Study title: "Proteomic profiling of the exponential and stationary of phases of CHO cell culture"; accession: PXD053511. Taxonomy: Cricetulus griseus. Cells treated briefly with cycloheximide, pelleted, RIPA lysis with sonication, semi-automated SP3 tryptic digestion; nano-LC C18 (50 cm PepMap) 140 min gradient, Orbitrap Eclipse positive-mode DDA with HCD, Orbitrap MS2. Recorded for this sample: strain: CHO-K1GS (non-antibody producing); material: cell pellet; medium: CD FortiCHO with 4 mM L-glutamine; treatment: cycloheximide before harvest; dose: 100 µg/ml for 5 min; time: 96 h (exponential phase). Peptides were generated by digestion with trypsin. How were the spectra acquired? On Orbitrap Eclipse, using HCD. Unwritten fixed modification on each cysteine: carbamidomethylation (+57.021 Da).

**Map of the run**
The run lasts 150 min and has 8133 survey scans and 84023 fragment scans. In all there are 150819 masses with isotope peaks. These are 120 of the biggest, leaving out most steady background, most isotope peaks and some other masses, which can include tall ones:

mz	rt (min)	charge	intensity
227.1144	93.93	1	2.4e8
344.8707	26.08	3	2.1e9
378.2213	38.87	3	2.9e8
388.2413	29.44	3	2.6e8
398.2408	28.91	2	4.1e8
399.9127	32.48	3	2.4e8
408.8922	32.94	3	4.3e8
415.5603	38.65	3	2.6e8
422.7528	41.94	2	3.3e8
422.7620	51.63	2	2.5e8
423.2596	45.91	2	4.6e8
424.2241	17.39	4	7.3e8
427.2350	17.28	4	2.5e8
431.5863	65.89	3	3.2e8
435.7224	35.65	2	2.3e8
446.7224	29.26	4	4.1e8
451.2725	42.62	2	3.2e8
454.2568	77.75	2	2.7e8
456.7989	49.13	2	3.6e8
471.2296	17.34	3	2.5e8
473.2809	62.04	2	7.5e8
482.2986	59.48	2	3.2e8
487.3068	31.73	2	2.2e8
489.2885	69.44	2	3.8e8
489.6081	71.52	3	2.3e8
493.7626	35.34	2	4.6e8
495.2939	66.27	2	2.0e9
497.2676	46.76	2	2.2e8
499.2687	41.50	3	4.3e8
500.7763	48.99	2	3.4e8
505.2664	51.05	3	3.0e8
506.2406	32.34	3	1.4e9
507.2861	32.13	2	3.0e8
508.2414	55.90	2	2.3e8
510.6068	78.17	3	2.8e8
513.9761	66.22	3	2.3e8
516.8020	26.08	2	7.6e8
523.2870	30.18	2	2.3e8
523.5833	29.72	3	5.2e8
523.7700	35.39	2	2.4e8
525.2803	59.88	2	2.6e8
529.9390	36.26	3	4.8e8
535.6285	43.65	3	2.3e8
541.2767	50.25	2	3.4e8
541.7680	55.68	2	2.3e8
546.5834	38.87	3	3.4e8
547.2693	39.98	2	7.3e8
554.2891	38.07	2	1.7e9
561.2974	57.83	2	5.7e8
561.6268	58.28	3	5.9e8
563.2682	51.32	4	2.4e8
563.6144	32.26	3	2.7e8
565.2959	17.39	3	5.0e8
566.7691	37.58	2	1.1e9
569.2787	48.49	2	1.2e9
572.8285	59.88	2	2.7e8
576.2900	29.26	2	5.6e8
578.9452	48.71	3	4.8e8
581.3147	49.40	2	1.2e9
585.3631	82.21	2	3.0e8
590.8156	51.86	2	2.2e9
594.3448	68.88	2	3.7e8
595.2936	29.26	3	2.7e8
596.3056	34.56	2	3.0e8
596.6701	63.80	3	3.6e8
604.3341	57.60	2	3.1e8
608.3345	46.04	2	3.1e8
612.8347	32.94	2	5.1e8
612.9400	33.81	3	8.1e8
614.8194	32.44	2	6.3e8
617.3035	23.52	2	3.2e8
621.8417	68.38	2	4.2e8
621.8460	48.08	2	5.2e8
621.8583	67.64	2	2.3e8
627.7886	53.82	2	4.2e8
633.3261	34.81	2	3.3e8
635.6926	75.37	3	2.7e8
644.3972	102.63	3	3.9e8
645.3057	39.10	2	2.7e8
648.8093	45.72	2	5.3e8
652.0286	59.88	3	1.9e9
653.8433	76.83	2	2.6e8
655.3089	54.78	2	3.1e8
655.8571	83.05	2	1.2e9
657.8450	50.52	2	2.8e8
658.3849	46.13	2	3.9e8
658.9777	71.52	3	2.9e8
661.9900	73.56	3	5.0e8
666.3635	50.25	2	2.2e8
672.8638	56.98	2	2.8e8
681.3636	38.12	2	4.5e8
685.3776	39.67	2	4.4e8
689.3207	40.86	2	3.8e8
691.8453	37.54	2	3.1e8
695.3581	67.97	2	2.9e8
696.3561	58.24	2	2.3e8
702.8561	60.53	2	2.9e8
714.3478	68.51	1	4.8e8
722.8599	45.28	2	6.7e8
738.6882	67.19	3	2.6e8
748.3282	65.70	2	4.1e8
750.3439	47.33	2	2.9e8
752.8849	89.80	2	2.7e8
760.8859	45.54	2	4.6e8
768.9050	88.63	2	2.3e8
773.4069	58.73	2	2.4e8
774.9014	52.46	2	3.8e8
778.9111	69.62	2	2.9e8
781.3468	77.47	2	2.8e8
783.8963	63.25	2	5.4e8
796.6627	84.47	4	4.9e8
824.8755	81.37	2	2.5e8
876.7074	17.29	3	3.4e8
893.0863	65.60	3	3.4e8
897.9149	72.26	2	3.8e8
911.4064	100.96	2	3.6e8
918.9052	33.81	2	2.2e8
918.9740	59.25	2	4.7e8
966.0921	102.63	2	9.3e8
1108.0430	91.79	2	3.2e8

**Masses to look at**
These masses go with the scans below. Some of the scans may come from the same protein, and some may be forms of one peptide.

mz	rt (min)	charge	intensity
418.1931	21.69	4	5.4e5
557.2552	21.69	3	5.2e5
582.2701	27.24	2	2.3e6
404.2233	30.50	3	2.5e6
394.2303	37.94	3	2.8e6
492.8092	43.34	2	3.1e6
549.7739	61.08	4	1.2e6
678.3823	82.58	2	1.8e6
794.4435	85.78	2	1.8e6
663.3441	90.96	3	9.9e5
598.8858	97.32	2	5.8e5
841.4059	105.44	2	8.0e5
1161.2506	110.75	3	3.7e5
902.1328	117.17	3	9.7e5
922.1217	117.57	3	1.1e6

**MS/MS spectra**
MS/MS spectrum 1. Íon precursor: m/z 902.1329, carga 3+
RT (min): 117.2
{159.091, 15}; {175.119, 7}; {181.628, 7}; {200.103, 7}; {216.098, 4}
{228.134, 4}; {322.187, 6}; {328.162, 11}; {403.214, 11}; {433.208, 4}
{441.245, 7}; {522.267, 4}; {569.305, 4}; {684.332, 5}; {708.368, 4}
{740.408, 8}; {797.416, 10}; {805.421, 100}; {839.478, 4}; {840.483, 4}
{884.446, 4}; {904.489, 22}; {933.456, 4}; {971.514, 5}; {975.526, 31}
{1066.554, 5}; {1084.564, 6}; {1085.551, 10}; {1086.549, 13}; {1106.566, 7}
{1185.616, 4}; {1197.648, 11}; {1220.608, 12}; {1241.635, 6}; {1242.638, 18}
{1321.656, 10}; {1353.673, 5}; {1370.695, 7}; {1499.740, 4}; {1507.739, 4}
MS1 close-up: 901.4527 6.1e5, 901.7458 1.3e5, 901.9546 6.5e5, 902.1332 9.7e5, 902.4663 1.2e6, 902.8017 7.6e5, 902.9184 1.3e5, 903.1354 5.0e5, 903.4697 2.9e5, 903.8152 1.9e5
Possible sequences:
#1 AQQLQDISSLLWTNMAVPSVAEFR (0.99)
From: Midasin (Mdn1, A0A9J7FJL6)
Peak labels: 159.091 [W immonium], 175.119 [y1], 200.103 [b2], 216.098 [internal TN], 322.187 [y2], 328.162 [b3], 403.214 [y7++], 441.245 [b4], 522.267 [y4], 569.305 [b5], 684.332 [b6], 708.368 [y6], 797.416 [b7], 805.421 [y7], 884.446 [b8], 904.489 [y8], 975.526 [y9], 1066.554 [b10-H2O], 1084.564 [b10], 1106.566 [y10], 1197.648 [b11], 1220.608 [y11], 1321.656 [y12], 1507.739 [y13]
Probably mixed in: FGVEQGVDMVFASFIR [z=2] - 433.208 [b4], 740.408 [y6], 839.478 [y7], 1085.551 [y9], 1241.635 [y11]

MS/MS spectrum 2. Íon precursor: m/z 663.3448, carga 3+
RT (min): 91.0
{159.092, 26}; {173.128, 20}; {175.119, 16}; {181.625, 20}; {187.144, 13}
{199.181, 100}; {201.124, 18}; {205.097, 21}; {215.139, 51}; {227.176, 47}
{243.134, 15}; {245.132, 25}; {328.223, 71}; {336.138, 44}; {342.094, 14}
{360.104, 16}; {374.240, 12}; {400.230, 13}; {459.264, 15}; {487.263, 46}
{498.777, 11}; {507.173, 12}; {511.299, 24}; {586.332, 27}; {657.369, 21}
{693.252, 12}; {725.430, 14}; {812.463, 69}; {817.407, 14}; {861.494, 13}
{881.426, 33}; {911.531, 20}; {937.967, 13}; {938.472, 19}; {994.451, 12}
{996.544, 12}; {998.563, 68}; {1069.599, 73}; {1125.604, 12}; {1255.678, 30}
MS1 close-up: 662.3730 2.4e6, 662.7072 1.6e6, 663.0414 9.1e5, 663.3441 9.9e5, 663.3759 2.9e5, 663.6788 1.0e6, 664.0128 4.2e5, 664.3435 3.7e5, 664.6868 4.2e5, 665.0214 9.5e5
Possible sequences:
#1 LLEDDFWASVSTLHVQK (0.99)
From: Midasin (Mdn1, A0A9J7FJL6)
Peak labels: 159.092 [W immonium], 187.144 [internal TL-CO], 199.181 [a2], 215.139 [internal TL], 227.176 [b2], 243.134 [internal LE], 328.223 [a3], 342.094 [internal EDD-H2O], 360.104 [internal EDD], 374.240 [y3], 507.173 [internal EDDF], 511.299 [y4], 725.430 [y6], 812.463 [y7], 881.426 [y15++], 911.531 [y8], 937.967 [y16++], 938.472 [y16++ iso1], 998.563 [y9], 1069.599 [y10], 1255.678 [y11]

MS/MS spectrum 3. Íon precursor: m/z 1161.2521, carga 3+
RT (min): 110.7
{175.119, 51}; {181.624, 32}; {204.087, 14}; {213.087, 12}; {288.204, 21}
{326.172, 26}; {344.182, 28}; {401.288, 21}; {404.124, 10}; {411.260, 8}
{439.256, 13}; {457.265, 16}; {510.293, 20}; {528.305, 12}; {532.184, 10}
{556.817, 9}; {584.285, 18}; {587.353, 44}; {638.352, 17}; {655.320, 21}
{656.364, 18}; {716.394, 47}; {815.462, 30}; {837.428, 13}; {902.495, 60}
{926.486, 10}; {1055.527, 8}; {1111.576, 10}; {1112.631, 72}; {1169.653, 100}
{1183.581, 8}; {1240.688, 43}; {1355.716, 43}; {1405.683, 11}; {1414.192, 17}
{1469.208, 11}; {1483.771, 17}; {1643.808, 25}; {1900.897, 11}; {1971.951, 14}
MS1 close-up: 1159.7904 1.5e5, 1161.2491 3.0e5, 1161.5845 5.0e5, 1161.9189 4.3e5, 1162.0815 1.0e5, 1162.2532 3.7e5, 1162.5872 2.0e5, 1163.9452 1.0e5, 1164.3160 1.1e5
Possible sequences:
#1 ETLLAQPTAWQASIAEQCQDAGPLSVEGELLR (0.99)
From: Midasin (Mdn1, A0A9J7FJL6)
Peak labels: 175.119 [y1], 213.087 [b2-H2O], 288.204 [y2], 326.172 [b3-H2O], 344.182 [b3], 401.288 [y3], 404.124 [internal CQD], 439.256 [b4-H2O], 457.265 [b4], 510.293 [b5-H2O], 528.305 [b5], 532.184 [internal QCQD], 556.817 [y10++], 584.285 [internal PTAWQ], 587.353 [y5], 638.352 [b6-H2O], 655.320 [internal PTAWQA], 656.364 [b6], 716.394 [y6], 815.462 [y7], 837.428 [b8-NH3], 902.495 [y8], 1111.576 [b10], 1112.631 [y10], 1169.653 [y11], 1240.688 [y12], 1355.716 [y13], 1469.208 [y27-NH3++], 1483.771 [y14], 1643.808 [y15], 1900.897 [y17], 1971.951 [y18]

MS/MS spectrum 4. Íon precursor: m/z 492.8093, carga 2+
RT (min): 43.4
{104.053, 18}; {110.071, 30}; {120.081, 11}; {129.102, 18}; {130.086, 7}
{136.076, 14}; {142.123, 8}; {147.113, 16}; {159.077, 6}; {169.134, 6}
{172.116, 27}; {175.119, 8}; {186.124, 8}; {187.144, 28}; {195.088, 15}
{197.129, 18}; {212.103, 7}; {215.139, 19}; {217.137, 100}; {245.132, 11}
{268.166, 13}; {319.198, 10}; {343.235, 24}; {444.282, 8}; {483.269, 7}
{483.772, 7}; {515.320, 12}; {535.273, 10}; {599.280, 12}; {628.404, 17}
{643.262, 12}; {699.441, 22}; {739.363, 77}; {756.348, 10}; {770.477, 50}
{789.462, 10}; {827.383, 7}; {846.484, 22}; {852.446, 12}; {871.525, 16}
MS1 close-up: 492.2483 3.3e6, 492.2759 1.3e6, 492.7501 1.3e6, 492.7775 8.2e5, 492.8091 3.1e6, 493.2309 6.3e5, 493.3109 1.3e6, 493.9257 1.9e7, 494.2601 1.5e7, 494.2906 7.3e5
Possible sequences:
#1 LTAALATPVK (0.99)
From: Midasin (Mdn1, A0A9J7FJL6)
Peak labels: 129.102 [y1-H2O], 130.086 [y1-NH3], 147.113 [y1], 187.144 [a2], 197.129 [b2-H2O], 215.139 [b2], 268.166 [b3-H2O], 343.235 [y3], 444.282 [y4], 515.320 [y5], 628.404 [y6], 699.441 [y7], 770.477 [y8], 871.525 [y9]
Probably mixed in: MIGFSETAK [z=2] - 245.132 [b2], 319.198 [y3], 535.273 [y5], 739.363 [y7], 852.446 [y8]

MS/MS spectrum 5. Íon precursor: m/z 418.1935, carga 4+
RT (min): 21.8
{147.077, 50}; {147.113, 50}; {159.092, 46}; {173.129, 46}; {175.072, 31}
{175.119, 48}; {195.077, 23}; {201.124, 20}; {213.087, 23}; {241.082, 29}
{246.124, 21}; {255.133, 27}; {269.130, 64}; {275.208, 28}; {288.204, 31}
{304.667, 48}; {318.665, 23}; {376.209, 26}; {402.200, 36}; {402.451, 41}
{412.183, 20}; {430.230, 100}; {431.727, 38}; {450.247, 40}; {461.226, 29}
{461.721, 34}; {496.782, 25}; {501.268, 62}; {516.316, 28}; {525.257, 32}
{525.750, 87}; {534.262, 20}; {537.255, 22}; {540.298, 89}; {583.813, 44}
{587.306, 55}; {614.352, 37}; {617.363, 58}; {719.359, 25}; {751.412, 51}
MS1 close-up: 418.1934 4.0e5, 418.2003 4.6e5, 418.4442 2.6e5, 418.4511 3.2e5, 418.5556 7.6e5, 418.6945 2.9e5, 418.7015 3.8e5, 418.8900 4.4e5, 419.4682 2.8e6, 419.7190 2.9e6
Possible sequences:
#1 EEASWQQSHHQFR (0.90)
From: Midasin (Mdn1, A0A9J7FJL6)
Peak labels: 159.092 [W immonium], 175.119 [y1], 241.082 [b2-H2O], 450.247 [y3], 461.226 [y7-H2O++], 461.721 [y7-NH3++], 525.257 [y8-H2O++], 525.750 [y8-NH3++], 534.262 [y8++], 587.306 [y4]
Probably mixed in: SSSIQHLAPGEK [z=3] - 147.113 [y1], 175.072 [b2], 430.230 [y4], 501.268 [y5], 614.352 [y6], 751.412 [y7]

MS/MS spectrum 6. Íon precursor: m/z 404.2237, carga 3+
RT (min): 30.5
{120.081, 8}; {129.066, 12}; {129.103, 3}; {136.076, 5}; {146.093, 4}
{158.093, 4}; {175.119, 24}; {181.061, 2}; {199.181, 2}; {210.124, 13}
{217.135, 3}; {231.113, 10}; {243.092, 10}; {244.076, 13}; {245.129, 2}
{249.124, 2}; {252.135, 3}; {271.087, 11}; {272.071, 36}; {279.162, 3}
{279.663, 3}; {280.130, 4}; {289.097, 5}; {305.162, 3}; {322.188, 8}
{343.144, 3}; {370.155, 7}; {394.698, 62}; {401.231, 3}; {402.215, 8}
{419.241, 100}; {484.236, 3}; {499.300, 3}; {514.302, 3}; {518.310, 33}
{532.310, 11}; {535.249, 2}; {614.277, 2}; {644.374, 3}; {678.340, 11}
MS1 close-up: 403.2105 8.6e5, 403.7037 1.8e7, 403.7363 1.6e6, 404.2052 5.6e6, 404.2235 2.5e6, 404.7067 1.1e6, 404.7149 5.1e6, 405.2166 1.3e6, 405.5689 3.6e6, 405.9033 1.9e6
Possible sequences:
#1 LLQALHTDGSR (0.60)
From: Midasin (Mdn1, A0A9J7FJL6), if the peptide is right
Peak labels: 158.093 [y1-NH3], 175.119 [y1], 199.181 [a2], 245.129 [y2-NH3], 484.236 [y9-NH3++], 535.249 [y5]

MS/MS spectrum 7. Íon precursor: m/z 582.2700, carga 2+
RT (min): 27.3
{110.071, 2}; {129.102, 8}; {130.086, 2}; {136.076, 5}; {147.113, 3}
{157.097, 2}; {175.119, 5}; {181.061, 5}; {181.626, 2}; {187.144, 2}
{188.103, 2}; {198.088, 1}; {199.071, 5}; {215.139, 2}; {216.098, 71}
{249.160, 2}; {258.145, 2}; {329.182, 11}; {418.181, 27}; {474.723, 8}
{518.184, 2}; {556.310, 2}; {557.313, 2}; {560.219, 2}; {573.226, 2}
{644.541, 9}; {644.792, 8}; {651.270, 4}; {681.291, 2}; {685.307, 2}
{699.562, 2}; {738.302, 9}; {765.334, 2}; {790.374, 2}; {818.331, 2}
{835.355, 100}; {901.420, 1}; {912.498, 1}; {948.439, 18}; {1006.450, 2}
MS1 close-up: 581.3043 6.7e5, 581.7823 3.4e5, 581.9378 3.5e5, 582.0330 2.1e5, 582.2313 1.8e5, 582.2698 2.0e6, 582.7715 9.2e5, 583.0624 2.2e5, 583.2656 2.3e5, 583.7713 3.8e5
Possible sequences:
#1 SQLPSGCQMR (0.99)
From: Midasin (Mdn1, A0A9J7FJL6)
Peak labels: 175.119 [y1], 188.103 [a2], 198.088 [b2-H2O], 199.071 [b2-NH3], 216.098 [b2], 329.182 [b3], 418.181 [y7++], 474.723 [y8++], 651.270 [y5], 738.302 [y6], 818.331 [y7-NH3], 835.355 [y7], 948.439 [y8]

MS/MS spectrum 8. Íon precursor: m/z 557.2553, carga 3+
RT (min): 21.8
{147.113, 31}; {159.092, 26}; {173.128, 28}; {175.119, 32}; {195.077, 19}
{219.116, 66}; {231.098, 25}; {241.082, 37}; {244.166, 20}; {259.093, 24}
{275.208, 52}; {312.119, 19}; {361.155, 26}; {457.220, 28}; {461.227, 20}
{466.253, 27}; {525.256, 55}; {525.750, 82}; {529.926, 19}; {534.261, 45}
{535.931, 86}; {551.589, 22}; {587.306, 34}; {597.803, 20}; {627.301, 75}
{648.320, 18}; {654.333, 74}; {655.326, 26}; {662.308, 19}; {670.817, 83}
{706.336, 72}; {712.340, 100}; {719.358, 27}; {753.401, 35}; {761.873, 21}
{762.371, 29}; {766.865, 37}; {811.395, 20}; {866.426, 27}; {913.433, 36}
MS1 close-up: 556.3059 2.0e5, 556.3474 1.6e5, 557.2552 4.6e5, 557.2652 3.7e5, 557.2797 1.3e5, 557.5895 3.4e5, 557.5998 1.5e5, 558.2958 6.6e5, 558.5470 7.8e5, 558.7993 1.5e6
The same neutral mass as scan 5, in a different charge state and at about the same time. The peaks in common include scan 5's y1, y4 and y8++.
Possible sequences:
#1 EEASWQQSHHQFR (0.99)
From: Midasin (Mdn1, A0A9J7FJL6)
Peak labels: 159.092 [W immonium], 175.119 [y1], 231.098 [a2], 241.082 [b2-H2O], 259.093 [b2], 312.119 [b3-H2O], 461.227 [y7-H2O++], 525.256 [y8-H2O++], 525.750 [y8-NH3++], 534.261 [y8++], 587.306 [y4], 627.301 [y9++], 662.308 [y10-NH3++], 670.817 [y10++], 706.336 [y11++], 811.395 [y6]

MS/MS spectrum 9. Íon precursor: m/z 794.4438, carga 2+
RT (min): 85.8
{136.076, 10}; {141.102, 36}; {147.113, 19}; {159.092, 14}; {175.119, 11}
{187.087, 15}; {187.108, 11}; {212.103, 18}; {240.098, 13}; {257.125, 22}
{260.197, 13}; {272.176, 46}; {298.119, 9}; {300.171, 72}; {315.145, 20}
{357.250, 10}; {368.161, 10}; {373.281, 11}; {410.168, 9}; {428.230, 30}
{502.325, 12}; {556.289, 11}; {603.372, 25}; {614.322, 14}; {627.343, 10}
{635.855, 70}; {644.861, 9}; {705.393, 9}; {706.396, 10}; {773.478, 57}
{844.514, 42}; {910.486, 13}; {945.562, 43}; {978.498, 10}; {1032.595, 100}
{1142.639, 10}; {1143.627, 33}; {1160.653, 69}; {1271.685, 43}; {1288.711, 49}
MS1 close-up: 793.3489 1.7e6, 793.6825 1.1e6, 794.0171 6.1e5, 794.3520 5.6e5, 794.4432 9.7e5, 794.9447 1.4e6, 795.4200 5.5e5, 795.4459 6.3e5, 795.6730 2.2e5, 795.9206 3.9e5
Possible sequences:
#1 LWQQSTAGLTELLK (0.99)
From: Midasin (Mdn1, A0A9J7FJL6)
Peak labels: 147.113 [y1], 159.092 [W immonium], 257.125 [internal QQ], 260.197 [y2], 272.176 [a2], 300.171 [b2], 315.145 [internal WQ], 373.281 [y3], 428.230 [b3], 502.325 [y4], 556.289 [b4], 603.372 [y5], 635.855 [y12-H2O++], 644.861 [y12++], 773.478 [y7], 844.514 [y8], 945.562 [y9], 1032.595 [y10], 1142.639 [y11-H2O], 1143.627 [y11-NH3], 1160.653 [y11], 1271.685 [y12-NH3], 1288.711 [y12]

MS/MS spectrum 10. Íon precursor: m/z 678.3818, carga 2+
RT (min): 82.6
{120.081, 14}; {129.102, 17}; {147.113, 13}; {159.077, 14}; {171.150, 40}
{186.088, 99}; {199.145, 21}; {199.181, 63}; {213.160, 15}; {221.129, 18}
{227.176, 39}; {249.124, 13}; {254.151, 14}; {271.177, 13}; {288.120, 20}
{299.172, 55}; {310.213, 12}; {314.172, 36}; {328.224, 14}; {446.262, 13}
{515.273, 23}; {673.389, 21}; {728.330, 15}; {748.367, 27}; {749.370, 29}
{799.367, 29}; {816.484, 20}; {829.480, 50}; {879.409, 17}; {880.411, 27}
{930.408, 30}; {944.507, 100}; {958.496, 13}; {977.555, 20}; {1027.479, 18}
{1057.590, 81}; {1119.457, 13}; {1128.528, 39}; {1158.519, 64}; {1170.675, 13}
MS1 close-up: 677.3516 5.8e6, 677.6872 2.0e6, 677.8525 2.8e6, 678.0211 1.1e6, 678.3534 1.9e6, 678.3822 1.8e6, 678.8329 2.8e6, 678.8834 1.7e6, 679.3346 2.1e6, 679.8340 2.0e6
Possible sequences:
#1 ANILDGVNLGELK (0.99)
From: Midasin (Mdn1, A0A9J7FJL6)
Peak labels: 129.102 [y1-H2O], 147.113 [y1], 186.088 [b2], 271.177 [a3], 299.172 [b3], 446.262 [y4], 673.389 [y6], 829.480 [y8], 944.507 [y9], 1057.590 [y10], 1170.675 [y11]
Probably mixed in: VVDLMAYMASKE [z=2] - 199.145 [b2], 314.172 [b3], 728.330 [y6], 799.367 [y7], 930.408 [y8], 1158.519 [y10]

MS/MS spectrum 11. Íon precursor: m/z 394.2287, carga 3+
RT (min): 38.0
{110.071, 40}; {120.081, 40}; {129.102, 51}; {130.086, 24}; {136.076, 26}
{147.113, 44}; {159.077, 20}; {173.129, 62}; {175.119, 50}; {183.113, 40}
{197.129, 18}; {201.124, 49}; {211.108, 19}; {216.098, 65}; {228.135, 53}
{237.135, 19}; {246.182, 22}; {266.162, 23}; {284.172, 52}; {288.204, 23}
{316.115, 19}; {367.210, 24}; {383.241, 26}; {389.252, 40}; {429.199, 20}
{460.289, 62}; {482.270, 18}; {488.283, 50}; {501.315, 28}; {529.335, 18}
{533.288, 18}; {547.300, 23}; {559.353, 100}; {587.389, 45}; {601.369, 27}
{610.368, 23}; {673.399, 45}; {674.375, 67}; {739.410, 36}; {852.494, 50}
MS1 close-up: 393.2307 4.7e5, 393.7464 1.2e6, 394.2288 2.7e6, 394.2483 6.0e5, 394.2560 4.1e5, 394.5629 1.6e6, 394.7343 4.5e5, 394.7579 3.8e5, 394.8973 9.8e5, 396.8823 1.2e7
Possible sequences:
#1 ISQLENIVHK (0.99)
From: Midasin (Mdn1, A0A9J7FJL6)
Peak labels: 110.071 [H immonium], 129.102 [y1-H2O], 130.086 [y1-NH3], 147.113 [y1], 173.129 [a2], 183.113 [b2-H2O], 201.124 [b2], 266.162 [y2-H2O], 284.172 [y2], 383.241 [y3], 482.270 [y8-NH3++], 610.368 [y5], 739.410 [y6], 852.494 [y7]
Probably mixed in: LNVALTR [z=2] - 175.119 [y1], 228.135 [b2], 389.252 [y3], 460.289 [y4], 559.353 [y5], 673.399 [y6]

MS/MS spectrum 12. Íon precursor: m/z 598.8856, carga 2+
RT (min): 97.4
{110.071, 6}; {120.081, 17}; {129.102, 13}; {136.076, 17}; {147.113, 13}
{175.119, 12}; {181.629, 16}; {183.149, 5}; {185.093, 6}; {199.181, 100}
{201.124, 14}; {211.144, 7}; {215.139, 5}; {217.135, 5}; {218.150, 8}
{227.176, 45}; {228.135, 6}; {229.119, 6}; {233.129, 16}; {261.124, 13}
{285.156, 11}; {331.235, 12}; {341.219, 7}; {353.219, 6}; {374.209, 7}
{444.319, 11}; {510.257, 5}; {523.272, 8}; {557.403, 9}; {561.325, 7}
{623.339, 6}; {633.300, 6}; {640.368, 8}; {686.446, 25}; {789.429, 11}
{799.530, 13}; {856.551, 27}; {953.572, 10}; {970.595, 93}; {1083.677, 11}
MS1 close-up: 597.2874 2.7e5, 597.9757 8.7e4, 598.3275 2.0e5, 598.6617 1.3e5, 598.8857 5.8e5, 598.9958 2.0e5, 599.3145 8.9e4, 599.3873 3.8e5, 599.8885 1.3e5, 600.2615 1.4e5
Possible sequences:
#1 LLNGLEILLAK (0.99)
From: Midasin (Mdn1, A0A9J7FJL6)
Peak labels: 129.102 [y1-H2O], 147.113 [y1], 199.181 [a2], 201.124 [y2-NH3], 218.150 [y2], 227.176 [b2], 228.135 [internal LN], 285.156 [internal LNG], 331.235 [y3], 341.219 [b3], 444.319 [y4], 557.403 [y5], 623.339 [b6-NH3], 640.368 [b6], 686.446 [y6], 799.530 [y7], 856.551 [y8], 953.572 [y9-NH3], 970.595 [y9], 1083.677 [y10]

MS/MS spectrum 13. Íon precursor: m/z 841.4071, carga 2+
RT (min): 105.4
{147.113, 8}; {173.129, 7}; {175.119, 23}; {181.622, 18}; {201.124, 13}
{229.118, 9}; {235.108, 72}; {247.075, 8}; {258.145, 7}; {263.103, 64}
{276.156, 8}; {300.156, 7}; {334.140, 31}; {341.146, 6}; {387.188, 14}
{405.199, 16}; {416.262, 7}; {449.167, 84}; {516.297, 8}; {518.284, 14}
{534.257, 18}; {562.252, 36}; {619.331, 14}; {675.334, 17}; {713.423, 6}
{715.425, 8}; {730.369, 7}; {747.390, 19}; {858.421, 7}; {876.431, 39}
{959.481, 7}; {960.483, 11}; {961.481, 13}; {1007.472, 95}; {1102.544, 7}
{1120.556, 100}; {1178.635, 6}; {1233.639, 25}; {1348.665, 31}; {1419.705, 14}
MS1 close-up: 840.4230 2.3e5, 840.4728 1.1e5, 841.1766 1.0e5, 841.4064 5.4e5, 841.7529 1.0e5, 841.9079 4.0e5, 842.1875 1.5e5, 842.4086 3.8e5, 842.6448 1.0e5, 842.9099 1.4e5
Possible sequences:
#1 DFADILMEQTLEEK (0.99)
From: Midasin (Mdn1, A0A9J7FJL6)
Peak labels: 147.113 [y1], 201.124 [internal DI-CO], 229.118 [internal DI], 235.108 [a2], 258.145 [y2-H2O], 263.103 [b2], 276.156 [y2], 300.156 [internal ADI], 334.140 [b3], 387.188 [y3-H2O], 405.199 [y3], 449.167 [b4], 518.284 [y4], 534.257 [a5], 562.252 [b5], 619.331 [y5], 675.334 [b6], 730.369 [y6-NH3], 747.390 [y6], 858.421 [y7-H2O], 876.431 [y7], 1007.472 [y8], 1102.544 [y9-H2O], 1120.556 [y9], 1233.639 [y10], 1348.665 [y11], 1419.705 [y12]

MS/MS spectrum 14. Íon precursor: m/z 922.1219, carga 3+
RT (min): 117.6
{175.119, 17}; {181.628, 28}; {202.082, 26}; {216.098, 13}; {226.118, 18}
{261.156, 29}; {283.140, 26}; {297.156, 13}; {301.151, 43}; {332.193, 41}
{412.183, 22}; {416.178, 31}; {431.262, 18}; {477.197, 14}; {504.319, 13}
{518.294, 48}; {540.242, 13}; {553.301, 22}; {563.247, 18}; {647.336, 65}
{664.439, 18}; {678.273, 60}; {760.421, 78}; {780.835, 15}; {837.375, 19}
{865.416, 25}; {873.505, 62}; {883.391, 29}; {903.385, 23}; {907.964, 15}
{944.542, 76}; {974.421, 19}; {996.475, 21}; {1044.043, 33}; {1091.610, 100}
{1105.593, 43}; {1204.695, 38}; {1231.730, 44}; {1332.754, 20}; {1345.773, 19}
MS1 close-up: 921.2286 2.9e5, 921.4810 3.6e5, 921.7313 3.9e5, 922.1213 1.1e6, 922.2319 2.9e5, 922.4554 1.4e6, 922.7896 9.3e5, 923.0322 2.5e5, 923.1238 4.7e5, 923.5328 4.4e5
Possible sequences:
#1 NSVDFDPQADQSQQLFALLESVANK (0.99)
From: Midasin (Mdn1, A0A9J7FJL6)
Peak labels: 202.082 [b2], 216.098 [internal QS], 226.118 [internal PQ], 261.156 [y2], 283.140 [b3-H2O], 297.156 [internal PQA], 301.151 [b3], 332.193 [y3], 412.183 [internal DPQA], 416.178 [b4], 431.262 [y4], 477.197 [internal VDFD], 518.294 [y5], 540.242 [internal PQADQ], 563.247 [b5], 647.336 [y6], 678.273 [b6], 760.421 [y7], 873.505 [y8], 903.385 [b8], 944.542 [y9], 974.421 [b9], 1044.043 [y19++], 1091.610 [y10], 1204.695 [y11], 1332.754 [y12]

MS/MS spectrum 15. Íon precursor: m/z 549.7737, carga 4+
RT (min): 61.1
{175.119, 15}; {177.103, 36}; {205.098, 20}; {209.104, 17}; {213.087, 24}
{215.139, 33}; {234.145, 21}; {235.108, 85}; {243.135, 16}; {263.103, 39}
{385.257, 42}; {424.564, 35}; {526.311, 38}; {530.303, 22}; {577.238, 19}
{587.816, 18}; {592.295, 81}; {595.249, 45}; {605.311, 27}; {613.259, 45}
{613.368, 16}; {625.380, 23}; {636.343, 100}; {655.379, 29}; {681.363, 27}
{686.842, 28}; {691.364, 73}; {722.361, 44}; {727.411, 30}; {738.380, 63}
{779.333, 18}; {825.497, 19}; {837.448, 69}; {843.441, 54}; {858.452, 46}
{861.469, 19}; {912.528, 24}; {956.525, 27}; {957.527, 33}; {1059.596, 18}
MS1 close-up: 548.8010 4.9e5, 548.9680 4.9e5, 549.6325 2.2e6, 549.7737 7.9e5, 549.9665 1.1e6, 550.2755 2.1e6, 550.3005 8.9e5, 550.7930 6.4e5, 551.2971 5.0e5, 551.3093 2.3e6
Possible sequences:
#1 AHETSSPSQPDFSSLVHLTR (0.99)
From: Midasin (Mdn1, A0A9J7FJL6)
Peak labels: 175.119 [y1], 209.104 [b2], 424.564 [y11+++], 526.311 [y4], 530.303 [y9++], 587.816 [y10++], 595.249 [b6-H2O], 613.259 [b6], 625.380 [y5], 636.343 [y11++], 691.364 [y12-H2O++], 779.333 [b8-H2O], 825.497 [y7], 912.528 [y8], 1059.596 [y9]
Probably mixed in: KADIGVAMGIVGSDVSK [z=3] - 234.145 [y2], 592.295 [y6], 655.379 [b7], 843.441 [b9], 861.469 [y9], 956.525 [b10]

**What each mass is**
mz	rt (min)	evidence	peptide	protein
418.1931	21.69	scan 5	EEASWQQSHHQFR	Mdn1
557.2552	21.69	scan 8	EEASWQQSHHQFR	Mdn1
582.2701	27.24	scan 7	SQLPSGCQMR	Mdn1
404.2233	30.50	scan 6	LLQALHTDGSR (uncertain)	Mdn1, if the peptide is right
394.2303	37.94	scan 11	ISQLENIVHK	Mdn1
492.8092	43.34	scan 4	LTAALATPVK	Mdn1
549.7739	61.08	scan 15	AHETSSPSQPDFSSLVHLTR	Mdn1
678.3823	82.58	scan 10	ANILDGVNLGELK	Mdn1
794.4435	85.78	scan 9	LWQQSTAGLTELLK	Mdn1
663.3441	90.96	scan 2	LLEDDFWASVSTLHVQK	Mdn1
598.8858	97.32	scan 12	LLNGLEILLAK	Mdn1
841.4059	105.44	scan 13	DFADILMEQTLEEK	Mdn1
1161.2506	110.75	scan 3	ETLLAQPTAWQASIAEQCQDAGPLSVEGELLR	Mdn1
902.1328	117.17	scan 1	AQQLQDISSLLWTNMAVPSVAEFR	Mdn1
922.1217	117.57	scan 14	NSVDFDPQADQSQQLFALLESVANK	Mdn1

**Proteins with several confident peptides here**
- Scans 1, 2, 3, 4, 5, 7, 8, 9, 10, 11, 12, 13, 14 and 15: 13 peptides of Midasin (Mdn1, A0A9J7FJL6). These scans cover residues 2605-2629, 2867-2879, 2902-2921, 3098-3121, 3293-3302, 3364-3376, 3577-3590, 3766-3776, 4017-4048, 4199-4208, 4357-4366, 4371-4384 and 4552-4568 of its 5586 residues. Scan 6 may belong here too.